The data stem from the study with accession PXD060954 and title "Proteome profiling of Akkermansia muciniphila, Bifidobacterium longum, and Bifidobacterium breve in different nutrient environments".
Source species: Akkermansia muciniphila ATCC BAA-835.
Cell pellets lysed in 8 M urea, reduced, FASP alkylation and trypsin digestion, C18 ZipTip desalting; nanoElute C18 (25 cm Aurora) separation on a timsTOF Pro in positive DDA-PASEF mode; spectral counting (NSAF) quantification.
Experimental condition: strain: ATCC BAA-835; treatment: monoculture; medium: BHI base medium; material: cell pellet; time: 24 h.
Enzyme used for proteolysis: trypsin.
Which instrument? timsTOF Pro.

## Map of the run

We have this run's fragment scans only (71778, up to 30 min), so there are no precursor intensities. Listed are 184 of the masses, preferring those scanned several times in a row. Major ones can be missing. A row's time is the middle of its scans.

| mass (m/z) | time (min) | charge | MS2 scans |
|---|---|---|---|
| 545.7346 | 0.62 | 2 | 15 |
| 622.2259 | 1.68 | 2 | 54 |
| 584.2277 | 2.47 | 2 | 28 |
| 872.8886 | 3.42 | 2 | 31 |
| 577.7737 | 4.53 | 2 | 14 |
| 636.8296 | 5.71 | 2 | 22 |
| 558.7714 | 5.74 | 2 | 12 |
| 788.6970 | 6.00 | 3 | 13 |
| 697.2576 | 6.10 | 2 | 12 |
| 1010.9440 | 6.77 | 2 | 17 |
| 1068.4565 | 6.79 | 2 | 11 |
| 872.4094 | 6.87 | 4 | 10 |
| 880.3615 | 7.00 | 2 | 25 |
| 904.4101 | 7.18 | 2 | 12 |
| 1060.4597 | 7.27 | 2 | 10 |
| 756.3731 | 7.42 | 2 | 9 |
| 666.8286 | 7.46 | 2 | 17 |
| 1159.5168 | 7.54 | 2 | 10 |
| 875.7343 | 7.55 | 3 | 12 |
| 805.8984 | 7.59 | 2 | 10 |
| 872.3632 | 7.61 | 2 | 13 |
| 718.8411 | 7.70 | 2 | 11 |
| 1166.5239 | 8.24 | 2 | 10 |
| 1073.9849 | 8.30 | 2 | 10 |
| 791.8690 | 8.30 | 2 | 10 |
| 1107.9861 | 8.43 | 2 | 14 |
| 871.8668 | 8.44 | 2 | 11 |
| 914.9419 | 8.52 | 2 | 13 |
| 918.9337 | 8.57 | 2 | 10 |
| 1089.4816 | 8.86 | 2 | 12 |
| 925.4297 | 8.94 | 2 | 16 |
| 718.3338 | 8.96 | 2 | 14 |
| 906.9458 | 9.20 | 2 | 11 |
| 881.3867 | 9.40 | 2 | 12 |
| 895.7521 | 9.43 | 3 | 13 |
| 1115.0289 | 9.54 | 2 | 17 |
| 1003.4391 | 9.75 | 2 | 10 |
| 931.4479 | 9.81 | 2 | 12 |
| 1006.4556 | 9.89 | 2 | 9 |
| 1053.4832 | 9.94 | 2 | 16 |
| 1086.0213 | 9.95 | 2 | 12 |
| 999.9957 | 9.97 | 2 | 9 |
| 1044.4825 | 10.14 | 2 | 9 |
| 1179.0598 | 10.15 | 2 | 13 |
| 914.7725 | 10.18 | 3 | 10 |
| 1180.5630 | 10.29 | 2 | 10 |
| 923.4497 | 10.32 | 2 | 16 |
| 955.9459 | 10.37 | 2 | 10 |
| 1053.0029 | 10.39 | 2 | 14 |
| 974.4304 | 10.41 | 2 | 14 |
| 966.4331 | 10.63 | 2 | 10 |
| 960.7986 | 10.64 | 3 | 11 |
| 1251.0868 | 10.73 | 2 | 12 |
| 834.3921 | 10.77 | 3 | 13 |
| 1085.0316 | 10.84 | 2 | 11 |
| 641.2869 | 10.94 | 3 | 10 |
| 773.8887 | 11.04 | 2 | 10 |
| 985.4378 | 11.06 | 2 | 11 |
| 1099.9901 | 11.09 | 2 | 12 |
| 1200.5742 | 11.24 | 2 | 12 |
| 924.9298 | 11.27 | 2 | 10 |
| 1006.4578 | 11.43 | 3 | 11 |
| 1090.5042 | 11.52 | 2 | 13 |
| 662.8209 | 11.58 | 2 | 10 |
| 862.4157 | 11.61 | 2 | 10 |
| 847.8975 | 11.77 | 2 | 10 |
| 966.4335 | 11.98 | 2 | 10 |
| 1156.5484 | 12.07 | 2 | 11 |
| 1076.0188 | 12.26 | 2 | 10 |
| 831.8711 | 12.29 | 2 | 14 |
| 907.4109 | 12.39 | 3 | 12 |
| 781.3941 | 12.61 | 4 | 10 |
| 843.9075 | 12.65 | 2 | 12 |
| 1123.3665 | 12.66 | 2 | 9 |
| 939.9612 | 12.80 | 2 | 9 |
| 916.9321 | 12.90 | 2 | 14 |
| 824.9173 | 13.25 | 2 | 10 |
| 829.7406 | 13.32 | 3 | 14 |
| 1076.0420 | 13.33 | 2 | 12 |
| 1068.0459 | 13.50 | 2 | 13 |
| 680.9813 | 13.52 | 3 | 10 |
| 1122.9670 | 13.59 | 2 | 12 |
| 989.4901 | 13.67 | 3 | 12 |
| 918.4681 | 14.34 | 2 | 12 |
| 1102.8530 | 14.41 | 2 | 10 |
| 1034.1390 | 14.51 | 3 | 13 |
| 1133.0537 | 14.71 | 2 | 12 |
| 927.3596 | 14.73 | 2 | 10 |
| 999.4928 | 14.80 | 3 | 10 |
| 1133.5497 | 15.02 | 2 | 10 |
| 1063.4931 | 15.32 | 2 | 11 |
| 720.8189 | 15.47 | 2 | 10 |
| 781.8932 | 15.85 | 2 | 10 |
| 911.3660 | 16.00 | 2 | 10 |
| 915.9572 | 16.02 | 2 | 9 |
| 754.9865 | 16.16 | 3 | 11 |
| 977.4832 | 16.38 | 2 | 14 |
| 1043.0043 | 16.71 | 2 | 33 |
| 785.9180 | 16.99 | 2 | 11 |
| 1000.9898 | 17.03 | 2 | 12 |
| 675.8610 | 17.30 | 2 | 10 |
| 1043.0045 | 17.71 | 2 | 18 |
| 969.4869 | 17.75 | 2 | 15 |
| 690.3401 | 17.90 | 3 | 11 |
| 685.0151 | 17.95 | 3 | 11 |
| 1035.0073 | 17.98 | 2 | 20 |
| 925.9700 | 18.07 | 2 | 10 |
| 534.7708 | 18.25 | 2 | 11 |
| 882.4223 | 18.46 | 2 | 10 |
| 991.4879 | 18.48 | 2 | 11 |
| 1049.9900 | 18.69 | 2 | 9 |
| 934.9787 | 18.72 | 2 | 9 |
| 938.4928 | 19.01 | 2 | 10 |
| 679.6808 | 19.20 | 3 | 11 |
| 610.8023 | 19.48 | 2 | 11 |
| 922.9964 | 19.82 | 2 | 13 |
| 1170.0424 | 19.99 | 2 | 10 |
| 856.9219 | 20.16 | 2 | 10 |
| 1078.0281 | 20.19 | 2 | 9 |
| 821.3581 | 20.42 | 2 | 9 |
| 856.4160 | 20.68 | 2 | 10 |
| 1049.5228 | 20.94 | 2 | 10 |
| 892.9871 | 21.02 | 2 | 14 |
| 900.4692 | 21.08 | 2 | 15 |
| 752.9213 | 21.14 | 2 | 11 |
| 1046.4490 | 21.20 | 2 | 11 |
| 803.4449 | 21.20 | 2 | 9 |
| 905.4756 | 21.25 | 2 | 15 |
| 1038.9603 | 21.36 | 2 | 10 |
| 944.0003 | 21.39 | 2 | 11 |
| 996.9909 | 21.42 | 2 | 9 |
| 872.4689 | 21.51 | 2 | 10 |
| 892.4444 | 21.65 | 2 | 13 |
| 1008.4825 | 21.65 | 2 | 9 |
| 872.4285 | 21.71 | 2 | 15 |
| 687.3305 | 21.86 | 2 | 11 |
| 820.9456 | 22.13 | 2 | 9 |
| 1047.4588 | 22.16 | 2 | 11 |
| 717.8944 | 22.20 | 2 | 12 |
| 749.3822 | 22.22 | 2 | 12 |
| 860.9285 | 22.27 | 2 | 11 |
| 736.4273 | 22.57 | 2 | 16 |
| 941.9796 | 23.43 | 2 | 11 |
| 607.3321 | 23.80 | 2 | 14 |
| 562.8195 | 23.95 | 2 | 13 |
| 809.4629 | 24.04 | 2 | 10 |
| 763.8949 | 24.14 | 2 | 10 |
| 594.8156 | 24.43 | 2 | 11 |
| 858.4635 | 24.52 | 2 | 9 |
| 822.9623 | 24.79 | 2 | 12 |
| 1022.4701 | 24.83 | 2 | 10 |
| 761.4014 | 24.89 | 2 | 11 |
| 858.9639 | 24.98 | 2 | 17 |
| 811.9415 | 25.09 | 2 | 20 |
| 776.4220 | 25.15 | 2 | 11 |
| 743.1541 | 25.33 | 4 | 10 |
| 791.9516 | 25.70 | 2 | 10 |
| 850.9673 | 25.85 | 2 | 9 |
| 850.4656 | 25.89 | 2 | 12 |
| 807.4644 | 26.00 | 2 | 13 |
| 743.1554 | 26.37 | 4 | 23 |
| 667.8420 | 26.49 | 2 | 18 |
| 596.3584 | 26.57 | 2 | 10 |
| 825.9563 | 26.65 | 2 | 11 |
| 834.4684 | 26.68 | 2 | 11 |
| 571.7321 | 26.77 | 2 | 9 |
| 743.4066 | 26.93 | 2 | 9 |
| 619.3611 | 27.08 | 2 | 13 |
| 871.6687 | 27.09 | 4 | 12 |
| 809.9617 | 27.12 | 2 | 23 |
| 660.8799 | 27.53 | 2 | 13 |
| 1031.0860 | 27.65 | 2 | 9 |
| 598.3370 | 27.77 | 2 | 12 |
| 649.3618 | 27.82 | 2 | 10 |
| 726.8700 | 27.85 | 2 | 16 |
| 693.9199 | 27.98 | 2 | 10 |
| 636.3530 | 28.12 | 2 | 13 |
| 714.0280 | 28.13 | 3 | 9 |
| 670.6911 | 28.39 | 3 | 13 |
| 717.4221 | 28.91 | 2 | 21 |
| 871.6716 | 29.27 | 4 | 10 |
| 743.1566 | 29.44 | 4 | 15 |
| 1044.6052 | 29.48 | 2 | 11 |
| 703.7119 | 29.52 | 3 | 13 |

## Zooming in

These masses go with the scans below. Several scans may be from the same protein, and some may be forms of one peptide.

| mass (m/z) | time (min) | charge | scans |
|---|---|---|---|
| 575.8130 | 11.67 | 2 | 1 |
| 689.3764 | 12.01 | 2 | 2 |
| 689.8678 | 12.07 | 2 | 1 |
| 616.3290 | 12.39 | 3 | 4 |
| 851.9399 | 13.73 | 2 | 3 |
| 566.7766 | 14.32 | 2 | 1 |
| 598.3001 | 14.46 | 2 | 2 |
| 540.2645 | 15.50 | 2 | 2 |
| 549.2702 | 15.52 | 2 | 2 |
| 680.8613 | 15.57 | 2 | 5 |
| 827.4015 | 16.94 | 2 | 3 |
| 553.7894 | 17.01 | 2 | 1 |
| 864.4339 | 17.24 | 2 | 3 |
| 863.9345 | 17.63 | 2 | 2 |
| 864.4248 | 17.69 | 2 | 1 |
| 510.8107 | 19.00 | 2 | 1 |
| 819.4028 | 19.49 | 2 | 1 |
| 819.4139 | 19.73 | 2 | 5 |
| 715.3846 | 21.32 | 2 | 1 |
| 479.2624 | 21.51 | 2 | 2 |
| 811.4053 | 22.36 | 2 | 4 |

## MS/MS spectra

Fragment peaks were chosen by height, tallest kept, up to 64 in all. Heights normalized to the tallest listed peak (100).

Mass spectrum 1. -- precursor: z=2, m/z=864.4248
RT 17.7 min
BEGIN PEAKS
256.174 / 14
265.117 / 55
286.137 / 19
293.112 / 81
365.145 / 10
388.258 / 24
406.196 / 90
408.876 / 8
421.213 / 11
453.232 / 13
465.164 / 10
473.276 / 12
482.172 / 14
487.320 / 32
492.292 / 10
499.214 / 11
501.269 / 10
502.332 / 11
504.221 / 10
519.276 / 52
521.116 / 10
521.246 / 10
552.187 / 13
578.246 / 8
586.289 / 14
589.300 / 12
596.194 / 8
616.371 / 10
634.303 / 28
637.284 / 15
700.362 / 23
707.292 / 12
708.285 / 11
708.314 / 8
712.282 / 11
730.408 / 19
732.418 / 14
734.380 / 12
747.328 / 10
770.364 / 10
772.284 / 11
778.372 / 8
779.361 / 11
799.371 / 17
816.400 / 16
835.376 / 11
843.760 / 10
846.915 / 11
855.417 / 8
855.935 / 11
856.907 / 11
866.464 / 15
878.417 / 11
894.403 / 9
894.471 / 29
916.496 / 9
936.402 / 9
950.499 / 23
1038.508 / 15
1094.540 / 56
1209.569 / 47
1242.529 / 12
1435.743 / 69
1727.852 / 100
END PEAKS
Suggested sequence: YELLDGSGYN(deam)QVGIAK [tentative]; or YELLDGSGYNQ(deam)VGIAK [tentative]
Localization is not certain.
Matched peaks for the leading candidate: 388.26 y4, 487.32 y5 +V, 730.41 y7 +N(deam)Q, 950.50 y9 +GY, 1094.54 y11 +GS, 1209.57 y12 +D, 1435.74 y14 +LL, 293.11 b2 +YE, 406.20 b3 +L, 519.28 b4 +L, 634.30 b5 +D, 778.37 b7 +GS, 835.38 b8 +G, 501.27 b4-H2O, 265.12 a2, 855.42 precursor-H2O++, 1727.85 precursor, 286.14 int LDG, 365.15 int GSGY

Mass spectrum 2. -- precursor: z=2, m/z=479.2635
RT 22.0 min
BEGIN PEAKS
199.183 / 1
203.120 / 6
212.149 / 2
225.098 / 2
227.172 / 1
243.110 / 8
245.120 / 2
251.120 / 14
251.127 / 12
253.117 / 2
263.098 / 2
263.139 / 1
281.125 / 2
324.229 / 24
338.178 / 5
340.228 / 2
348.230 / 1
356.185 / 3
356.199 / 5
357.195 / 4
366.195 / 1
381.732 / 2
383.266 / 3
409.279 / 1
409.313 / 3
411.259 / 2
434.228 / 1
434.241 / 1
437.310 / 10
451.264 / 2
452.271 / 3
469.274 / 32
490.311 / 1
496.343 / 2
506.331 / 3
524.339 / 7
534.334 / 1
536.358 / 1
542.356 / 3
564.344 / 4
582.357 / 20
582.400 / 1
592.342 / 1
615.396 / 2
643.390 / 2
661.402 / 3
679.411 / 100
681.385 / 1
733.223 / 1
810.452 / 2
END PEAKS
Suggested sequence: FMPLLLSH [firm]
Matched peaks: 243.11 y2 +SH, 356.20 y3 +L, 469.27 y4 +L, 582.36 y5 +L, 679.41 y6 +P, 810.45 y7 +M, 225.10 y2-H2O, 338.18 y3-H2O, 451.26 y4-H2O, 564.34 y5-H2O, 661.40 y6-H2O, 251.12 a2, 324.23 int PLL, 437.31 int PLLL, 524.34 int PLLLS

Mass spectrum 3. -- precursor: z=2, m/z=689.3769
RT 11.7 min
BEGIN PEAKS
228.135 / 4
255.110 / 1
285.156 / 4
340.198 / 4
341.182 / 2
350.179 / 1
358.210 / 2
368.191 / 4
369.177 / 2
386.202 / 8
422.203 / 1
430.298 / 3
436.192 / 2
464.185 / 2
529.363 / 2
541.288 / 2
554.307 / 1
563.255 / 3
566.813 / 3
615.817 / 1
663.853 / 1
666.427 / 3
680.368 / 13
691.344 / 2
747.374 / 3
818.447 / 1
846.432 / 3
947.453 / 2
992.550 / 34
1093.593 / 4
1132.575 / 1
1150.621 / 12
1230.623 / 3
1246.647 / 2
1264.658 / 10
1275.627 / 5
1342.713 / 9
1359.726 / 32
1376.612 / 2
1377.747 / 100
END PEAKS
Suggested sequence: LNGTPDNHVLAVK [firm]
Matched peaks: 430.30 y4, 529.36 y5 +V, 666.43 y6 +H, 992.55 y9 +PDN, 1093.59 y10 +T, 1150.62 y11 +G, 1264.66 y12 +N, 228.14 b2 +LN, 285.16 b3 +G, 386.20 b4 +T, 1132.58 b11, 566.81 y11-H2O++, 1246.65 y12-H2O, 368.19 b4-H2O, 369.18 b4-NH3, 358.21 a4, 680.37 precursor-H2O++, 1377.75 precursor, 464.19 int PDNH, 563.26 int PDNHV

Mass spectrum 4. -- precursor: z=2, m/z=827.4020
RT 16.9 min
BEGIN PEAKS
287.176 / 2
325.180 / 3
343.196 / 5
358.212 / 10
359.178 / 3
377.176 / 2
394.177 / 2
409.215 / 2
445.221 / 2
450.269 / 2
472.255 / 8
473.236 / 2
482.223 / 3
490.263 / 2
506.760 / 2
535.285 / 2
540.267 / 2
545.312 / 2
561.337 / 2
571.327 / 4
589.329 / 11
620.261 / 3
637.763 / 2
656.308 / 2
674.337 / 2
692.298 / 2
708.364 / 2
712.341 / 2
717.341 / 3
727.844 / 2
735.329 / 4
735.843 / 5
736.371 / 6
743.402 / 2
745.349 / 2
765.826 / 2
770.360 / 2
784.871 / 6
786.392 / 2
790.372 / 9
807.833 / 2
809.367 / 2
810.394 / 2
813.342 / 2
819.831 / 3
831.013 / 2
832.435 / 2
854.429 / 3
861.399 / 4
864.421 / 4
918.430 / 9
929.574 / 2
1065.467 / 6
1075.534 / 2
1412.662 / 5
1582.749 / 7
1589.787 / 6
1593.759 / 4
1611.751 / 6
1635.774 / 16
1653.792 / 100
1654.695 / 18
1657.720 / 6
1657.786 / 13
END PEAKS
Suggested sequence: ALGTFVM(ox)GAGLM(ox)DPNK [firm]
Matched peaks: 358.21 y3 +PNK, 473.24 y4 +D, 620.26 y5 +M(ox), 790.37 y7 +GL, 861.40 y8 +A, 918.43 y9 +G, 1065.47 y10 +M(ox), 656.31 y12++ +FV, 1412.66 y13 +T, 735.33 y14++ +G, 1582.75 y15 +L, 343.20 b4, 490.26 b5 +F, 589.33 b6 +V, 736.37 b7 +M(ox), 864.42 b9 +GA, 854.43 y9-CH4SO, 325.18 b4-H2O, 472.26 b5-H2O, 571.33 b6-H2O, 561.34 a6, 1653.79 precursor, 394.18 int FVM(ox)

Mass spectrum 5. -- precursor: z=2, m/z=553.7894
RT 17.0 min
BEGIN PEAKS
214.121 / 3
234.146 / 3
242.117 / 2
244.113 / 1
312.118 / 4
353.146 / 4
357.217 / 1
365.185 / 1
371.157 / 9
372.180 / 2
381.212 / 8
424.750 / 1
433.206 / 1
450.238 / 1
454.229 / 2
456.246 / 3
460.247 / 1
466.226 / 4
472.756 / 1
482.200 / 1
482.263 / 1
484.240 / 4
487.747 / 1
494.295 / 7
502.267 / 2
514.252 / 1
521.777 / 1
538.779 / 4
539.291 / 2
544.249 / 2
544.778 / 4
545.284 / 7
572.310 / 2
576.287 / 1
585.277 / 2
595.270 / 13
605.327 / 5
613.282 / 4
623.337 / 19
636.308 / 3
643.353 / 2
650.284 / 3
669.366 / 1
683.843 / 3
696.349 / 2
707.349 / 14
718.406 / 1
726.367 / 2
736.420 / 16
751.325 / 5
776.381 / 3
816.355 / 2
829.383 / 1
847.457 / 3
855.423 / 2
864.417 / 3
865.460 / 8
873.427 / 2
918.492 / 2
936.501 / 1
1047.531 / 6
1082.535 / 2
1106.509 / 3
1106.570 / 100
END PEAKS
Suggested sequence: ST(-h2o)AEIEIFSK [tentative]; or S(-h2o)TAEIEIFSK [tentative]
Localization is not certain.
Matched peaks for the leading candidate: 234.15 y2 +SK, 381.21 y3 +F, 494.30 y4 +I, 623.34 y5 +E, 736.42 y6 +I, 865.46 y7 +E, 936.50 y8 +A, 242.12 b3 +ST(-h2o)A, 371.16 b4 +E, 484.24 b5 +I, 613.28 b6 +E, 726.37 b7 +I, 873.43 b8 +F, 605.33 y5-H2O, 718.41 y6-H2O, 847.46 y7-H2O, 918.49 y8-H2O, 460.25 y8-NH3++, 353.15 b4-H2O, 466.23 b5-H2O, 595.27 b6-H2O, 855.42 b8-H2O, 214.12 a3, 456.25 a5, 544.78 precursor-H2O++, 545.28 precursor-NH3++, 1106.57 precursor

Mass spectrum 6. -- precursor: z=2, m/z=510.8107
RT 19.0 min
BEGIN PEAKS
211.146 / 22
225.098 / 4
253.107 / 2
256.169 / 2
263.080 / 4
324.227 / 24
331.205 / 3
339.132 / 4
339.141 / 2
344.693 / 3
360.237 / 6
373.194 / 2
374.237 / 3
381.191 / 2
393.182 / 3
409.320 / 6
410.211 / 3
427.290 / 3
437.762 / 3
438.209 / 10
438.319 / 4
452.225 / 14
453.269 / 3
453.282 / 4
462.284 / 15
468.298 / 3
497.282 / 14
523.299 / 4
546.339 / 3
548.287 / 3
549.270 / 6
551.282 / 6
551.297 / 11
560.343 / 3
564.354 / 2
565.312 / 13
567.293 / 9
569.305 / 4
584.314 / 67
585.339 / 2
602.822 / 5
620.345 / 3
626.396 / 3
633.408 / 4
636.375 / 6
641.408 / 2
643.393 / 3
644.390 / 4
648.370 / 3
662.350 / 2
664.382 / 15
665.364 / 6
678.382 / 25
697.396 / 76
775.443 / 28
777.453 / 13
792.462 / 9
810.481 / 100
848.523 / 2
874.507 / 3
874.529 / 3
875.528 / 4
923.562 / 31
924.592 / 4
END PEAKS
Suggested sequence: PLLLSHNVK [firm]
Matched peaks: 497.28 y4, 584.31 y5 +S, 697.40 y6 +L, 810.48 y7 +L, 923.56 y8 +L, 462.28 y8++, 211.15 b2 +PL, 324.23 b3 +L, 331.21 b6++ +LSH, 775.44 b7 +N, 874.51 b8 +V, 437.76 b8++, 567.29 y5-NH3, 792.46 y7-H2O, 453.28 y8-H2O++, 643.39 b6-H2O, 225.10 int SH, 339.14 int SHN, 427.29 int LLLS, 438.21 int SHNV, 452.23 int LSHN

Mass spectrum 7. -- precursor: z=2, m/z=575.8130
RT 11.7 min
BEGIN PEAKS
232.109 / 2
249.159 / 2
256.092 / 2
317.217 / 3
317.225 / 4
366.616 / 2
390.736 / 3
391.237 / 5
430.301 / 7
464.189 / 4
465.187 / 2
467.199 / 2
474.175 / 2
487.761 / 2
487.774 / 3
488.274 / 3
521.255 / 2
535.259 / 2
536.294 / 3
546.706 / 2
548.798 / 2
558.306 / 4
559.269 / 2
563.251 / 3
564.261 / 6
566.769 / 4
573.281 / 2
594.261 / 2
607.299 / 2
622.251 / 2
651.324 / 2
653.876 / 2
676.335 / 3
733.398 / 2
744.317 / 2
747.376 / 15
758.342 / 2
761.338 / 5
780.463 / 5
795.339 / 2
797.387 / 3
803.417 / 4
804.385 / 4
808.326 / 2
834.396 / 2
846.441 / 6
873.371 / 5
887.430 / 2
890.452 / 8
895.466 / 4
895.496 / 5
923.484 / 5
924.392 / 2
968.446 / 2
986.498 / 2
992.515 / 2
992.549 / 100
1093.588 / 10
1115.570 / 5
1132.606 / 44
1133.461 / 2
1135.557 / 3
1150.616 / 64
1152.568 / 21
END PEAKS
Compared with scan 3, this peptide measures about 227.13 Da lighter. Shared peaks include that scan's y4, y9 and y10.
Suggested sequence: GTPDNHVLAVK [firm]
Matched peaks: 317.22 y3 +AVK, 430.30 y4 +L, 780.46 y7 +NHV, 390.74 y7++, 895.50 y8 +D, 992.55 y9 +P, 1093.59 y10 +T, 622.25 b6, 834.40 b8 +VL, 487.77 y9-H2O++, 488.27 y9-NH3++, 887.43 b9-H2O, 986.50 b10-H2O, 594.26 a6, 1150.62 precursor, 563.25 int PDNHV, 676.34 int PDNHVL

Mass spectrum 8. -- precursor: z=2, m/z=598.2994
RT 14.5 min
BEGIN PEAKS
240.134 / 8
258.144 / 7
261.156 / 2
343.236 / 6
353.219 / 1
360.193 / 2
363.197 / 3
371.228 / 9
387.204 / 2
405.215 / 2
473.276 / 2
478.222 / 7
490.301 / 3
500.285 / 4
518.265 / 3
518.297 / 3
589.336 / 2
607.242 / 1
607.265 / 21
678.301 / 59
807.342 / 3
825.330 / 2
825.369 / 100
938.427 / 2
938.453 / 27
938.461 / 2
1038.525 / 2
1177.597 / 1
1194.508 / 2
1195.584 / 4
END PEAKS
Suggested sequence: ASVIFAEDTSR [firm]
Matched peaks: 363.20 y3 +TSR, 478.22 y4 +D, 607.27 y5 +E, 678.30 y6 +A, 825.37 y7 +F, 938.46 y8 +I, 258.14 b3 +ASV, 371.23 b4 +I, 518.30 b5 +F, 589.34 b6 +A, 240.13 b3-H2O, 353.22 b4-H2O, 500.29 b5-H2O, 490.30 a5, 1195.58 precursor, 261.16 int IF

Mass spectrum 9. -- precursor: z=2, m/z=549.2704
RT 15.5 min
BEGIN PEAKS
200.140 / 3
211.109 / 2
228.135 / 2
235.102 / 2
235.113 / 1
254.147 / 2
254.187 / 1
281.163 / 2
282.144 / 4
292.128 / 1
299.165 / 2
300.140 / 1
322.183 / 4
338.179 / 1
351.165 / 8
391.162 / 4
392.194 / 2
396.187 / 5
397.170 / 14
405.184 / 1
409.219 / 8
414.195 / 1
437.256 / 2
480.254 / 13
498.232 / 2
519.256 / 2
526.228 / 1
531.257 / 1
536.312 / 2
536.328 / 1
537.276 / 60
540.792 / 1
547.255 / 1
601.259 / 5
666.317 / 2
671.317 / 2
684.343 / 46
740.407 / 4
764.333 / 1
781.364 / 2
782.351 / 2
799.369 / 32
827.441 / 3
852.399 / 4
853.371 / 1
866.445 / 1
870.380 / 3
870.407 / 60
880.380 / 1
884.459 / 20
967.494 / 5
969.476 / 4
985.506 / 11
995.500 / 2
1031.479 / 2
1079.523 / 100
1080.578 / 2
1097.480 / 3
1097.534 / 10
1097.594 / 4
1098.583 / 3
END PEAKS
Suggested sequence: QVADFGASFR [firm]
Matched peaks: 322.18 y2 +FR, 409.22 y3 +S, 480.25 y4 +A, 537.28 y5 +G, 684.34 y6 +F, 799.37 y7 +D, 870.41 y8 +A, 969.48 y9 +V, 228.14 b2 +QV, 414.20 b4 +AD, 392.19 y3-NH3, 781.36 y7-H2O, 782.35 y7-NH3, 852.40 y8-H2O, 853.37 y8-NH3, 211.11 b2-NH3, 281.16 b3-H2O, 282.14 b3-NH3, 396.19 b4-H2O, 397.17 b4-NH3, 601.26 b6-NH3, 671.32 b7-H2O, 200.14 a2, 1097.53 precursor, 391.16 int ADFG
Looks chimeric with: ITGSGFVVYR [z=2] - 338.18 y2, 740.41 y6, 827.44 y7, 884.46 y8, 985.51 y9

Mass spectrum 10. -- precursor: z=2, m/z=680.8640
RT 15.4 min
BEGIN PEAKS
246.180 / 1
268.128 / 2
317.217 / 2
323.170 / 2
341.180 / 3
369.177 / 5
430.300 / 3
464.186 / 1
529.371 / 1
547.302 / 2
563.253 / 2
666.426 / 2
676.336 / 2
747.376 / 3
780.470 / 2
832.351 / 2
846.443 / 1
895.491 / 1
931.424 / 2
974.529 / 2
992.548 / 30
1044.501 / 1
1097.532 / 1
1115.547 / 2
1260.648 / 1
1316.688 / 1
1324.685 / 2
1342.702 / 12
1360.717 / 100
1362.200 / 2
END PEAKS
Relative to scan 3, the neutral mass is about 17.03 Da lighter. Shared peaks include scan 3's y4, y5, y6 and y9. Moved by the same mass: scan 3's b3 to 268.13, b4 to 369.18, b11 to 1115.55.
Suggested sequence: LN(-nh3)GTPDNHVLAVK [fair]
Matched peaks: 246.18 y2 +VK, 317.22 y3 +A, 430.30 y4 +L, 529.37 y5 +V, 666.43 y6 +H, 780.47 y7 +N, 895.49 y8 +D, 992.55 y9 +P, 547.30 y10++ +T, 268.13 b3 +LN(-nh3)G, 369.18 b4 +T, 832.35 b8, 931.42 b9 +V, 1044.50 b10 +L, 1115.55 b11 +A, 974.53 y9-H2O, 1097.53 b11-H2O, 341.18 a4, 1360.72 precursor, 464.19 int PDNH, 563.25 int PDNHV, 676.34 int PDNHVL

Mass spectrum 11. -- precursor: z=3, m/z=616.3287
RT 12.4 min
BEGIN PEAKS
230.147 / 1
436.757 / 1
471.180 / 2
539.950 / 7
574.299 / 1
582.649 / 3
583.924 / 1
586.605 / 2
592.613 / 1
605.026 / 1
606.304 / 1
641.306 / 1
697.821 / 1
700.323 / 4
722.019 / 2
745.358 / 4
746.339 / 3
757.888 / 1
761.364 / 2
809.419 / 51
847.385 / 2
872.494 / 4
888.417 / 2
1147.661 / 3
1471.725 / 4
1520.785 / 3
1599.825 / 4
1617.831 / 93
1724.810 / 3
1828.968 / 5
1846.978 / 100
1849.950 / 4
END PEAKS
Suggested sequence: TKPNSGDFKPDRFPLK [good]
Matched peaks: 872.49 y7, 436.76 y7++, 1147.66 y9 +FK, 1520.79 y13, 1617.83 y14 +P, 809.42 y14++, 539.95 y14+++, 582.65 y15+++ +K, 230.15 b2 +TK, 700.32 b7, 847.39 b8 +F, 1599.83 y14-H2O, 1846.98 precursor, 471.18 int PNSGD

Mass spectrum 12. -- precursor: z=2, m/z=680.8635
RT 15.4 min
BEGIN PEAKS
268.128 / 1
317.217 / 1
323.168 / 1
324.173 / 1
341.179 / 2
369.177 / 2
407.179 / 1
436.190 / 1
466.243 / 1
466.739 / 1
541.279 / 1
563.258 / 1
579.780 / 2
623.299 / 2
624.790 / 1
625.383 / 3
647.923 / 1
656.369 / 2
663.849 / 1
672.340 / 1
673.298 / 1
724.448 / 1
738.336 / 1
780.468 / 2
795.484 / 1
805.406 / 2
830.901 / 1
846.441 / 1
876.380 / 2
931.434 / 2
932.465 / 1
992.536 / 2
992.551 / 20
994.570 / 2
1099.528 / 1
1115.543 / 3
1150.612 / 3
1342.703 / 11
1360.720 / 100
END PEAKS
Relative to scan 3, this peptide measures about 17.03 Da lighter. Recurring here: scan 3's y9 and y11. Shifted by that mass: scan 3's b3 to 268.13, b4 to 369.18, b11 to 1115.54.
Suggested sequence: LN(-nh3)GTPDNHVLAVK [fair]
Matched peaks: 317.22 y3 +AVK, 780.47 y7, 992.55 y9 +PD, 1150.61 y11 +GT, 268.13 b3 +LN(-nh3)G, 369.18 b4 +T, 931.43 b9, 1115.54 b11 +LA, 341.18 a4, 672.34 precursor-NH3++, 1360.72 precursor

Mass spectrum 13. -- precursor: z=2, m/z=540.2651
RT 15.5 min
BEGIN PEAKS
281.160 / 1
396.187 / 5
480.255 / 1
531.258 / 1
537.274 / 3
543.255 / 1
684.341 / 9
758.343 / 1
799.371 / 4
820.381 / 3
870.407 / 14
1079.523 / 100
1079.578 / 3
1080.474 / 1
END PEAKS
Suggested sequence: no peptide assigned

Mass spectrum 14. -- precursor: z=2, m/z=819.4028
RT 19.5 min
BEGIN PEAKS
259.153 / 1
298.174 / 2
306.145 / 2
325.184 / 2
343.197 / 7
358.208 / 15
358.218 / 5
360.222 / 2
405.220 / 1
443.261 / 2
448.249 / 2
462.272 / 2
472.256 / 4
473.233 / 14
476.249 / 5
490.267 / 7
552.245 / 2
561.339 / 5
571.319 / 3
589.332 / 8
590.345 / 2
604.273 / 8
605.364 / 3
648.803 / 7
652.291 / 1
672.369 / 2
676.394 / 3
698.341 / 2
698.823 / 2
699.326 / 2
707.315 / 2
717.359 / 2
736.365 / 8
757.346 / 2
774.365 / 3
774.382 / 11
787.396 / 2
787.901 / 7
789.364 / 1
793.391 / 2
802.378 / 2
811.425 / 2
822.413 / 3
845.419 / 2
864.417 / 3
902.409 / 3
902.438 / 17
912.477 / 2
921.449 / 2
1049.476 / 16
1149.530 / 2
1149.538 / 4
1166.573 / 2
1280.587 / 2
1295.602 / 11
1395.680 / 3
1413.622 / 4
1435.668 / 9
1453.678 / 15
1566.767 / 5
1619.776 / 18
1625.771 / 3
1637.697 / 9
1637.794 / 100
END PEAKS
Against scan 4, the neutral mass is about 16.00 Da lighter. Recurring here: scan 4's b4, b5, b6, b7, b9, y3 and y4. Shifted by that mass: that scan's y5 to 604.27, y7 to 774.38, y8 to 845.42, y9 to 902.44, y10 to 1049.48.
Suggested sequence: ALGTFVM(ox)GAGLMDPNK [firm]
Matched peaks: 358.21 y3 +PNK, 473.23 y4 +D, 604.27 y5 +M, 717.36 y6 +L, 774.38 y7 +G, 845.42 y8 +A, 902.44 y9 +G, 1049.48 y10 +M(ox), 1295.60 y12 +FV, 698.82 y13++ +T, 1453.68 y14 +G, 1566.77 y15 +L, 343.20 b4, 490.27 b5 +F, 589.33 b6 +V, 736.37 b7 +M(ox), 793.39 b8 +G, 864.42 b9 +A, 921.45 b10 +G, 1280.59 b13 +LMD, 757.35 y7-NH3, 1435.67 y14-H2O, 325.18 b4-H2O, 472.26 b5-H2O, 571.32 b6-H2O, 672.37 b7-CH4SO, 462.27 a5, 561.34 a6, 1637.79 precursor, 306.15 int GTF, 699.33 y13++ isotope

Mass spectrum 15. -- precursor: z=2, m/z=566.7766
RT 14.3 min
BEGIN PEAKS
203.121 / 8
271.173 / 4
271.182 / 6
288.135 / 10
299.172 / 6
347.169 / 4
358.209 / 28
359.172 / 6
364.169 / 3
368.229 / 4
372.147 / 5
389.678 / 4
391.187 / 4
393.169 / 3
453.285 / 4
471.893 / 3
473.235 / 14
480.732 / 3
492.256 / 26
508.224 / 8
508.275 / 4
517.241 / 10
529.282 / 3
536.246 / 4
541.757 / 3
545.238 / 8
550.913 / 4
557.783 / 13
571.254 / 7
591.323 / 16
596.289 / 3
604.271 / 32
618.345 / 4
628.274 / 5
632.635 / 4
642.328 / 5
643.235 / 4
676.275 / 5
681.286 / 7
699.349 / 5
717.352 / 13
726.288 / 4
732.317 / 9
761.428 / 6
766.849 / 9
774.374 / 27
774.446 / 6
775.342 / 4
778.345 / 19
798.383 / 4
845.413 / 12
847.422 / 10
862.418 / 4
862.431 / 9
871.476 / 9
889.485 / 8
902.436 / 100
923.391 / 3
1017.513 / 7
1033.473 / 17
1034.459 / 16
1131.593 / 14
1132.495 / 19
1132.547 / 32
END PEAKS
Against scan 14, this peptide measures about 505.25 Da lighter. Recurring here: that scan's y3, y4, y5, y6, y7, y8 and y9. Shifted by that mass: that scan's b8 to 288.14 (b3 here), b9 to 359.17 (b4 here), b13 to 775.34 (b8 here).
Suggested sequence: VMGAGLMDPNK [firm]
Matched peaks: 358.21 y3 +PNK, 473.24 y4 +D, 604.27 y5 +M, 717.35 y6 +L, 774.37 y7 +G, 845.41 y8 +A, 902.44 y9 +G, 1033.47 y10 +M, 517.24 y10++, 288.14 b3 +VMG, 359.17 b4 +A, 529.28 b6 +GL, 775.34 b8 +MD, 699.35 y6-H2O, 203.12 a2, 1132.55 precursor, 299.17 int GAGL

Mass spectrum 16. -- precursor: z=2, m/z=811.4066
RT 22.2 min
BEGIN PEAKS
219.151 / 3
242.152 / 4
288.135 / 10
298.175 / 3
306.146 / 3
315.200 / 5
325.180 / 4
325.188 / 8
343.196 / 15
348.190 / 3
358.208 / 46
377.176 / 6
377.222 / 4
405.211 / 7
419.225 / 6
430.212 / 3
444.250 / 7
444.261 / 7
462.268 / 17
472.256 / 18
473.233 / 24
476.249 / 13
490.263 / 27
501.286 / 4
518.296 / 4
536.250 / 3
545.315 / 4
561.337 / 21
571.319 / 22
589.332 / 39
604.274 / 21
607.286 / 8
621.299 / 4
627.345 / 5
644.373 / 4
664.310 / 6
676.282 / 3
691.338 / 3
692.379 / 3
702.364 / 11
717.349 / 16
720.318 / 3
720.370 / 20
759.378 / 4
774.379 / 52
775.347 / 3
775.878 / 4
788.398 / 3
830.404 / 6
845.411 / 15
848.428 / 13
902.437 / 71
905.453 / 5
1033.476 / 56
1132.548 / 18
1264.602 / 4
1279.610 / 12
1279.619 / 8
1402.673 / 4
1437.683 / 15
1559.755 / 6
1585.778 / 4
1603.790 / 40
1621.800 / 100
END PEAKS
Compared with scan 14, this peptide measures about 15.99 Da lighter. Shared peaks include scan 14's b6, y3, y4, y5, y6, y7, y8 and y9. Moved by the same mass: that scan's b7 to 720.37, b9 to 848.43, b10 to 905.45, b13 to 1264.60, y10 to 1033.48.
Suggested sequence: ALGTFVMGAGLMDPNK [firm]
Matched peaks: 358.21 y3 +PNK, 473.23 y4 +D, 604.27 y5 +M, 717.35 y6 +L, 774.38 y7 +G, 845.41 y8 +A, 902.44 y9 +G, 1033.48 y10 +M, 1132.55 y11 +V, 1279.62 y12 +F, 1437.68 y14 +GT, 775.88 y15++ +L, 242.15 b3 +ALG, 343.20 b4 +T, 490.26 b5 +F, 589.33 b6 +V, 720.37 b7 +M, 848.43 b9 +GA, 905.45 b10 +G, 1264.60 b13 +LMD, 325.19 b4-H2O, 472.26 b5-H2O, 571.32 b6-H2O, 702.36 b7-H2O, 759.38 b8-H2O, 315.20 a4, 462.27 a5, 561.34 a6, 692.38 a7, 1621.80 precursor, 288.14 int VMG, 306.15 int GTF, 348.19 int TFV, 405.21 int GTFV, 419.23 int LGTF

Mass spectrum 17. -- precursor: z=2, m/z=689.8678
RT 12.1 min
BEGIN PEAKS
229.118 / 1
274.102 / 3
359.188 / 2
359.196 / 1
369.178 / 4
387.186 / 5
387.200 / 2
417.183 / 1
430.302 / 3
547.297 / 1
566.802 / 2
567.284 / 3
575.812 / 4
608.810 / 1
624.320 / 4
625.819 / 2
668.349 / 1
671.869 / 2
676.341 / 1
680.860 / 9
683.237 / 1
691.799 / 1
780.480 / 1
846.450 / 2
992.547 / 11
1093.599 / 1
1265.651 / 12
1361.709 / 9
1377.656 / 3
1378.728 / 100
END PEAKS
Relative to scan 3, this peptide measures about 0.98 Da heavier. The peaks in common include that scan's y4, y9 and y10. Shifted by that mass: scan 3's b2 to 229.12, b4 to 387.19, y12 to 1265.65.
Suggested sequence: LN(deam)GTPDNHVLAVK [firm]
Matched peaks: 430.30 y4, 780.48 y7 +NHV, 992.55 y9 +PD, 1093.60 y10 +T, 547.30 y10++, 575.81 y11++ +G, 1265.65 y12 +N(deam), 229.12 b2 +LN(deam), 387.19 b4 +GT, 567.28 b11++, 566.80 y11-H2O++, 624.32 y12-H2O++, 369.18 b4-H2O, 680.86 precursor-H2O++, 1378.73 precursor, 274.10 int N(deam)GT, 676.34 int PDNHVL

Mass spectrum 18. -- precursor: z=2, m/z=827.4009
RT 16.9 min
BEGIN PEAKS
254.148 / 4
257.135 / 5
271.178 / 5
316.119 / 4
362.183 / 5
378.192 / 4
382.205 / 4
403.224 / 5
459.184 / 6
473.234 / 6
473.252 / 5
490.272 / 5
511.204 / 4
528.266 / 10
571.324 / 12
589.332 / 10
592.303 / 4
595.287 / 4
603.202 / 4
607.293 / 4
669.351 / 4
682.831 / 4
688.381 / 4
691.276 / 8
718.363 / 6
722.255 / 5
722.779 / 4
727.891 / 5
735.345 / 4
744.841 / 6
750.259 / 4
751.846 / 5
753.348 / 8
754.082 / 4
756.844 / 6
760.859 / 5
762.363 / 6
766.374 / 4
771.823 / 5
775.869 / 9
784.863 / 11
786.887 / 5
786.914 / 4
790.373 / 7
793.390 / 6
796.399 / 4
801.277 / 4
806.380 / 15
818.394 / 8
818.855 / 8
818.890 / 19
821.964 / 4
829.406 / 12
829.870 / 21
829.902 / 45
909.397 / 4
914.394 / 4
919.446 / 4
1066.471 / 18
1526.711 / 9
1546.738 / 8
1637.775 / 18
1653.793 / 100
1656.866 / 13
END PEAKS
The same precursor as scan 4 and at about the same time. Recurring here: that scan's b5, b6, y4, y7 and y14++.
Suggested sequence: ALGTFVM(ox)GAGLM(ox)DPNK [good]
Matched peaks: 473.23 y4, 790.37 y7 +GLM(ox), 735.35 y14++, 490.27 b5, 589.33 b6 +V, 793.39 b8 +M(ox)G, 669.35 y6-CH4SO, 571.32 b6-H2O, 718.36 b7-H2O, 818.39 precursor-H2O++, 818.89 precursor-NH3++, 1653.79 precursor

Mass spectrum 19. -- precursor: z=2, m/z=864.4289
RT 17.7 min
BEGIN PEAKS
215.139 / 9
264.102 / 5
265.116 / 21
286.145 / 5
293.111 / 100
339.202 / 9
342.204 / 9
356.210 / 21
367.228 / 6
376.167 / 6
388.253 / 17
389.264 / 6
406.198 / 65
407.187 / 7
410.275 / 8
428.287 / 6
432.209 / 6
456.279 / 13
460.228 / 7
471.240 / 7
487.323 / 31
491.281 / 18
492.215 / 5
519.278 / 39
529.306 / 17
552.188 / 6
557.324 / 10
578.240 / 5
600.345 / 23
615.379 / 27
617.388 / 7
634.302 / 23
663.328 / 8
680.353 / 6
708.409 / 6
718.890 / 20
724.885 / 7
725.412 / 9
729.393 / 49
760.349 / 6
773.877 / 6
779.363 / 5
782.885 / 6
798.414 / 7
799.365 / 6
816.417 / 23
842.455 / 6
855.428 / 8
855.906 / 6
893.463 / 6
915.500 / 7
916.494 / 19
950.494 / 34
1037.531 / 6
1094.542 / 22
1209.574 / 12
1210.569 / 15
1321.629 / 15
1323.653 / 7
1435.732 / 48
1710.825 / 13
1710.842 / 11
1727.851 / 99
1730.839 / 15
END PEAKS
Suggested sequence: YELLDGSGYN(deam)QVGIAK [firm]
Matched peaks: 388.25 y4, 487.32 y5 +V, 615.38 y6 +Q, 893.46 y8 +YN(deam), 950.49 y9 +G, 1037.53 y10 +S, 1094.54 y11 +G, 1209.57 y12 +D, 1435.73 y14 +LL, 782.89 y15++ +E, 293.11 b2 +YE, 406.20 b3 +L, 519.28 b4 +L, 634.30 b5 +D, 773.88 y15-H2O++, 760.35 b7-H2O, 265.12 a2, 491.28 a4, 855.43 precursor-H2O++, 855.91 precursor-NH3++, 471.24 int ELLD, 1210.57 y12 isotope

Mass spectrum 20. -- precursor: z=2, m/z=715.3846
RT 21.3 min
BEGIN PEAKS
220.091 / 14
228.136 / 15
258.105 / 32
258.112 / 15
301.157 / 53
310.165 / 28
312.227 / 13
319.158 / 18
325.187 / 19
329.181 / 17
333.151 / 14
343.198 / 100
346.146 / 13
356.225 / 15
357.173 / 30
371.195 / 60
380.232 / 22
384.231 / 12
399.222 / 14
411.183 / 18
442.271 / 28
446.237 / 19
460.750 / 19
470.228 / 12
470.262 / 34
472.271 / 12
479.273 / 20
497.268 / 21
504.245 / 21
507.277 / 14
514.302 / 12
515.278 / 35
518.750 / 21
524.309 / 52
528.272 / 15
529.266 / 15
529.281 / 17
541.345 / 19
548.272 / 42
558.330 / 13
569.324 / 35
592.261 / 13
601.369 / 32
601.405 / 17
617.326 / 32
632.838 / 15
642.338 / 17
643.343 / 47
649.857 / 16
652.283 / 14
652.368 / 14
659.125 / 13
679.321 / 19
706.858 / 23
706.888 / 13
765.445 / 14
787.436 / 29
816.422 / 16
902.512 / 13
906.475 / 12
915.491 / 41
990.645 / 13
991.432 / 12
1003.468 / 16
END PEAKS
Suggested sequence: AGEIVVFAQPVVSN [firm]
Matched peaks: 220.09 y2 +SN, 319.16 y3 +V, 515.28 y5 +PV, 643.34 y6 +Q, 258.11 b3 +AGE, 371.20 b4 +I, 470.26 b5 +V, 569.32 b6 +V, 787.44 b8 +FA, 915.49 b9 +Q, 301.16 y3-H2O, 497.27 y5-H2O, 343.20 a4, 706.89 precursor-NH3++, 312.23 int IVV, 325.19 int QPV, 399.22 int GEIV, 446.24 int VFAQ

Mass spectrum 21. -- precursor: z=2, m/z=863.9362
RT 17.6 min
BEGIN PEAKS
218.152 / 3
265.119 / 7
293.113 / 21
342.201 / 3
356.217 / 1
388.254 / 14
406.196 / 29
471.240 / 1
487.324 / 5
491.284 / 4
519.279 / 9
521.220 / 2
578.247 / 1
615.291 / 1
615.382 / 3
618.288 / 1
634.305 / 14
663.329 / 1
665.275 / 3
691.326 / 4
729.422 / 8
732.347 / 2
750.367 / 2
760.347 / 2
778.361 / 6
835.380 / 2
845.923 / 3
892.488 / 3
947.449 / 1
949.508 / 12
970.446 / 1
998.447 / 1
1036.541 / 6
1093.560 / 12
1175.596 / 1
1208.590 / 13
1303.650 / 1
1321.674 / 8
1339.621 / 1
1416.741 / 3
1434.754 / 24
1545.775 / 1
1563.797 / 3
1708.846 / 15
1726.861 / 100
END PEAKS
Compared with scan 19, this peptide measures about 0.99 Da lighter. Recurring here: scan 19's b2, b3, b4, b5, y4, y5 and y6. Moved by the same mass: that scan's y8 to 892.49, y9 to 949.51, y10 to 1036.54, y11 to 1093.56, y12 to 1208.59.
Suggested sequence: YELLDGSGYNQVGIAK [firm]
Matched peaks: 218.15 y2 +AK, 388.25 y4 +GI, 487.32 y5 +V, 615.38 y6 +Q, 729.42 y7 +N, 892.49 y8 +Y, 949.51 y9 +G, 1036.54 y10 +S, 1093.56 y11 +G, 1208.59 y12 +D, 1321.67 y13 +L, 1434.75 y14 +L, 1563.80 y15 +E, 293.11 b2 +YE, 406.20 b3 +L, 519.28 b4 +L, 634.31 b5 +D, 691.33 b6 +G, 778.36 b7 +S, 835.38 b8 +G, 998.45 b9 +Y, 1339.62 b12 +NQV, 1303.65 y13-H2O, 1416.74 y14-H2O, 1545.78 y15-H2O, 760.35 b7-H2O, 265.12 a2, 491.28 a4, 663.33 a6, 750.37 a7, 970.45 a9, 1726.86 precursor, 342.20 int LLD, 356.22 int ELL, 471.24 int ELLD

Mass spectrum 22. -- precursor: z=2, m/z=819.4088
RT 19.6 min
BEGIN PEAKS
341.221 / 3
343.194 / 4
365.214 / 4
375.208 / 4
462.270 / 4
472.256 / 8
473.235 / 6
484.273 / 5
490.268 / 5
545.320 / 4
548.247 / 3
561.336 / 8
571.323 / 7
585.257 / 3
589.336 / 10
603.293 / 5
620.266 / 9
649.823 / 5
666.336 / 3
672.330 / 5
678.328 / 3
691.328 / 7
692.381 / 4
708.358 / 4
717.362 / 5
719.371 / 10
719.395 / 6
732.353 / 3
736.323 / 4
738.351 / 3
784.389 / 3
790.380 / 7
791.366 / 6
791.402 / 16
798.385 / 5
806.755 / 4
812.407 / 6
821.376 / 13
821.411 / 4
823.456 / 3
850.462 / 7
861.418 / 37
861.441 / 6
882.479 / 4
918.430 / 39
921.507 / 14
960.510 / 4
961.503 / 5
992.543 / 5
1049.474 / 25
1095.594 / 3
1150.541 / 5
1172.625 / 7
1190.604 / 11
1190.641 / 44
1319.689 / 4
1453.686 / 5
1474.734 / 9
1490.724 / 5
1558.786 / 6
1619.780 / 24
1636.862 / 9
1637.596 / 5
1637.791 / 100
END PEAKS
Same precursor as scan 14 and at about the same time. A modification may sit on another residue here, which would move the fragments between the two sites. The peaks in common include scan 14's b4, b5, b6, y4, y10 and y14.
Suggested sequence: ALGTFVMGAGLM(ox)DPNK [good]
Matched peaks: 473.24 y4, 620.27 y5 +M(ox), 790.38 y7 +GL, 861.42 y8 +A, 918.43 y9 +G, 1049.47 y10 +M, 1453.69 y14, 343.19 b4, 490.27 b5 +F, 589.34 b6 +V, 472.26 b5-H2O, 571.32 b6-H2O, 462.27 a5

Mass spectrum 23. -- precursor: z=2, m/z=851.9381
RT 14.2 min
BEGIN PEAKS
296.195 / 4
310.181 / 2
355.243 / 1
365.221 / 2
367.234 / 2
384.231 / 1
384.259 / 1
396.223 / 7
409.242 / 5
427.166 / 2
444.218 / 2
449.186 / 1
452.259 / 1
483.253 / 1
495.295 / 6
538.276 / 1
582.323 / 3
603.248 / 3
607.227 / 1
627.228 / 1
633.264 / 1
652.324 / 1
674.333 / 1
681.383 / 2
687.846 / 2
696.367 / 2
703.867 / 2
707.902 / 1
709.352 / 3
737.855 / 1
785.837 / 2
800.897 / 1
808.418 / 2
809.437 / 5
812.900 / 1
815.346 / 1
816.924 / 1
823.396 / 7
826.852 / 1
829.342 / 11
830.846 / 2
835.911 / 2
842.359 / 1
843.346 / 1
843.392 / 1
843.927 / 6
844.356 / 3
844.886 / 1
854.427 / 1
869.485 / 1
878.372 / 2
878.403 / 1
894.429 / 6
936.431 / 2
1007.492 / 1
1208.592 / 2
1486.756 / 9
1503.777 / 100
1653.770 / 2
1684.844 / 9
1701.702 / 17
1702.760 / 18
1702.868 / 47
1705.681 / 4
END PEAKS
Suggested sequence: AQPVVSNIANGNEVYK [firm]
Matched peaks: 409.24 y3 +VYK, 652.32 y5 +NE, 709.35 y6 +G, 823.40 y7 +N, 894.43 y8 +A, 1208.59 y11 +SNI, 703.87 y13++ +VV, 1503.78 y14 +P, 396.22 b4, 495.30 b5 +V, 582.32 b6 +S, 696.37 b7 +N, 1486.76 y14-NH3, 1702.87 precursor, 296.20 int PVV

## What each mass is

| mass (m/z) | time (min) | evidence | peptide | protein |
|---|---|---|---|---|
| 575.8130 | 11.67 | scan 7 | GTPDNHVLAVK | Verru_Chthon cassette protein A (B2ULX2) |
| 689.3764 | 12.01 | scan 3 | LNGTPDNHVLAVK | Verru_Chthon cassette protein A (B2ULX2) |
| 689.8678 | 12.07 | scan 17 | LN(deam)GTPDNHVLAVK | Verru_Chthon cassette protein A (B2ULX2) |
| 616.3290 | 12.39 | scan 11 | TKPNSGDFKPDRFPLK | Verru_Chthon cassette protein A (B2ULX2) |
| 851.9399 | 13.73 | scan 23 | AQPVVSNIANGNEVYK | Verru_Chthon cassette protein A (B2ULX2) |
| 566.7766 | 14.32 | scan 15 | VMGAGLMDPNK | Verru_Chthon cassette protein A (B2ULX2) |
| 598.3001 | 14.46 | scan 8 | ASVIFAEDTSR | Verru_Chthon cassette protein A (B2ULX2) |
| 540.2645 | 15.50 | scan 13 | not assigned | - |
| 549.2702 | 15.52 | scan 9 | QVADFGASFR | Verru_Chthon cassette protein A (B2ULX2) |
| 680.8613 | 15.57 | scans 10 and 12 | LN(-nh3)GTPDNHVLAVK (uncertain) | Verru_Chthon cassette protein A (B2ULX2), if the peptide is right |
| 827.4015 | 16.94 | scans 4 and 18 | ALGTFVM(ox)GAGLM(ox)DPNK | Verru_Chthon cassette protein A (B2ULX2) |
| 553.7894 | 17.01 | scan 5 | ST(-h2o)AEIEIFSK (site uncertain) | Verru_Chthon cassette protein A (B2ULX2) |
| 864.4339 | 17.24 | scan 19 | YELLDGSGYN(deam)QVGIAK | Verru_Chthon cassette protein A (B2ULX2) |
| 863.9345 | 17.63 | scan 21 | YELLDGSGYNQVGIAK | Verru_Chthon cassette protein A (B2ULX2) |
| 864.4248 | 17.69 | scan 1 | YELLDGSGYN(deam)QVGIAK (site uncertain) | Verru_Chthon cassette protein A (B2ULX2) |
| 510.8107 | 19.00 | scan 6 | PLLLSHNVK | Verru_Chthon cassette protein A (B2ULX2) |
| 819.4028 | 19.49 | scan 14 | ALGTFVM(ox)GAGLMDPNK | Verru_Chthon cassette protein A (B2ULX2) |
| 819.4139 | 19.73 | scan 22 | ALGTFVMGAGLM(ox)DPNK | Verru_Chthon cassette protein A (B2ULX2) |
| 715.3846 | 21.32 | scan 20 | AGEIVVFAQPVVSN | Verru_Chthon cassette protein A (B2ULX2) |
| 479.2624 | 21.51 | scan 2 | FMPLLLSH | Verru_Chthon cassette protein A (B2ULX2) |
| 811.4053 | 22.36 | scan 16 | ALGTFVMGAGLMDPNK | Verru_Chthon cassette protein A (B2ULX2) |

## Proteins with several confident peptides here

- Scans 1, 2, 3, 4, 5, 6, 7, 8, 9, 11, 14, 15, 16, 17, 18, 19, 20, 21, 22 and 23: 13 peptides of Verru_Chthon cassette protein A (Amuc_0172, B2ULX2). These scans cover residues 492-502, 533-542, 563-601, 624-663, 672-687 and 698-707 of its 1299 residues. Scans 10 and 12 may belong here too.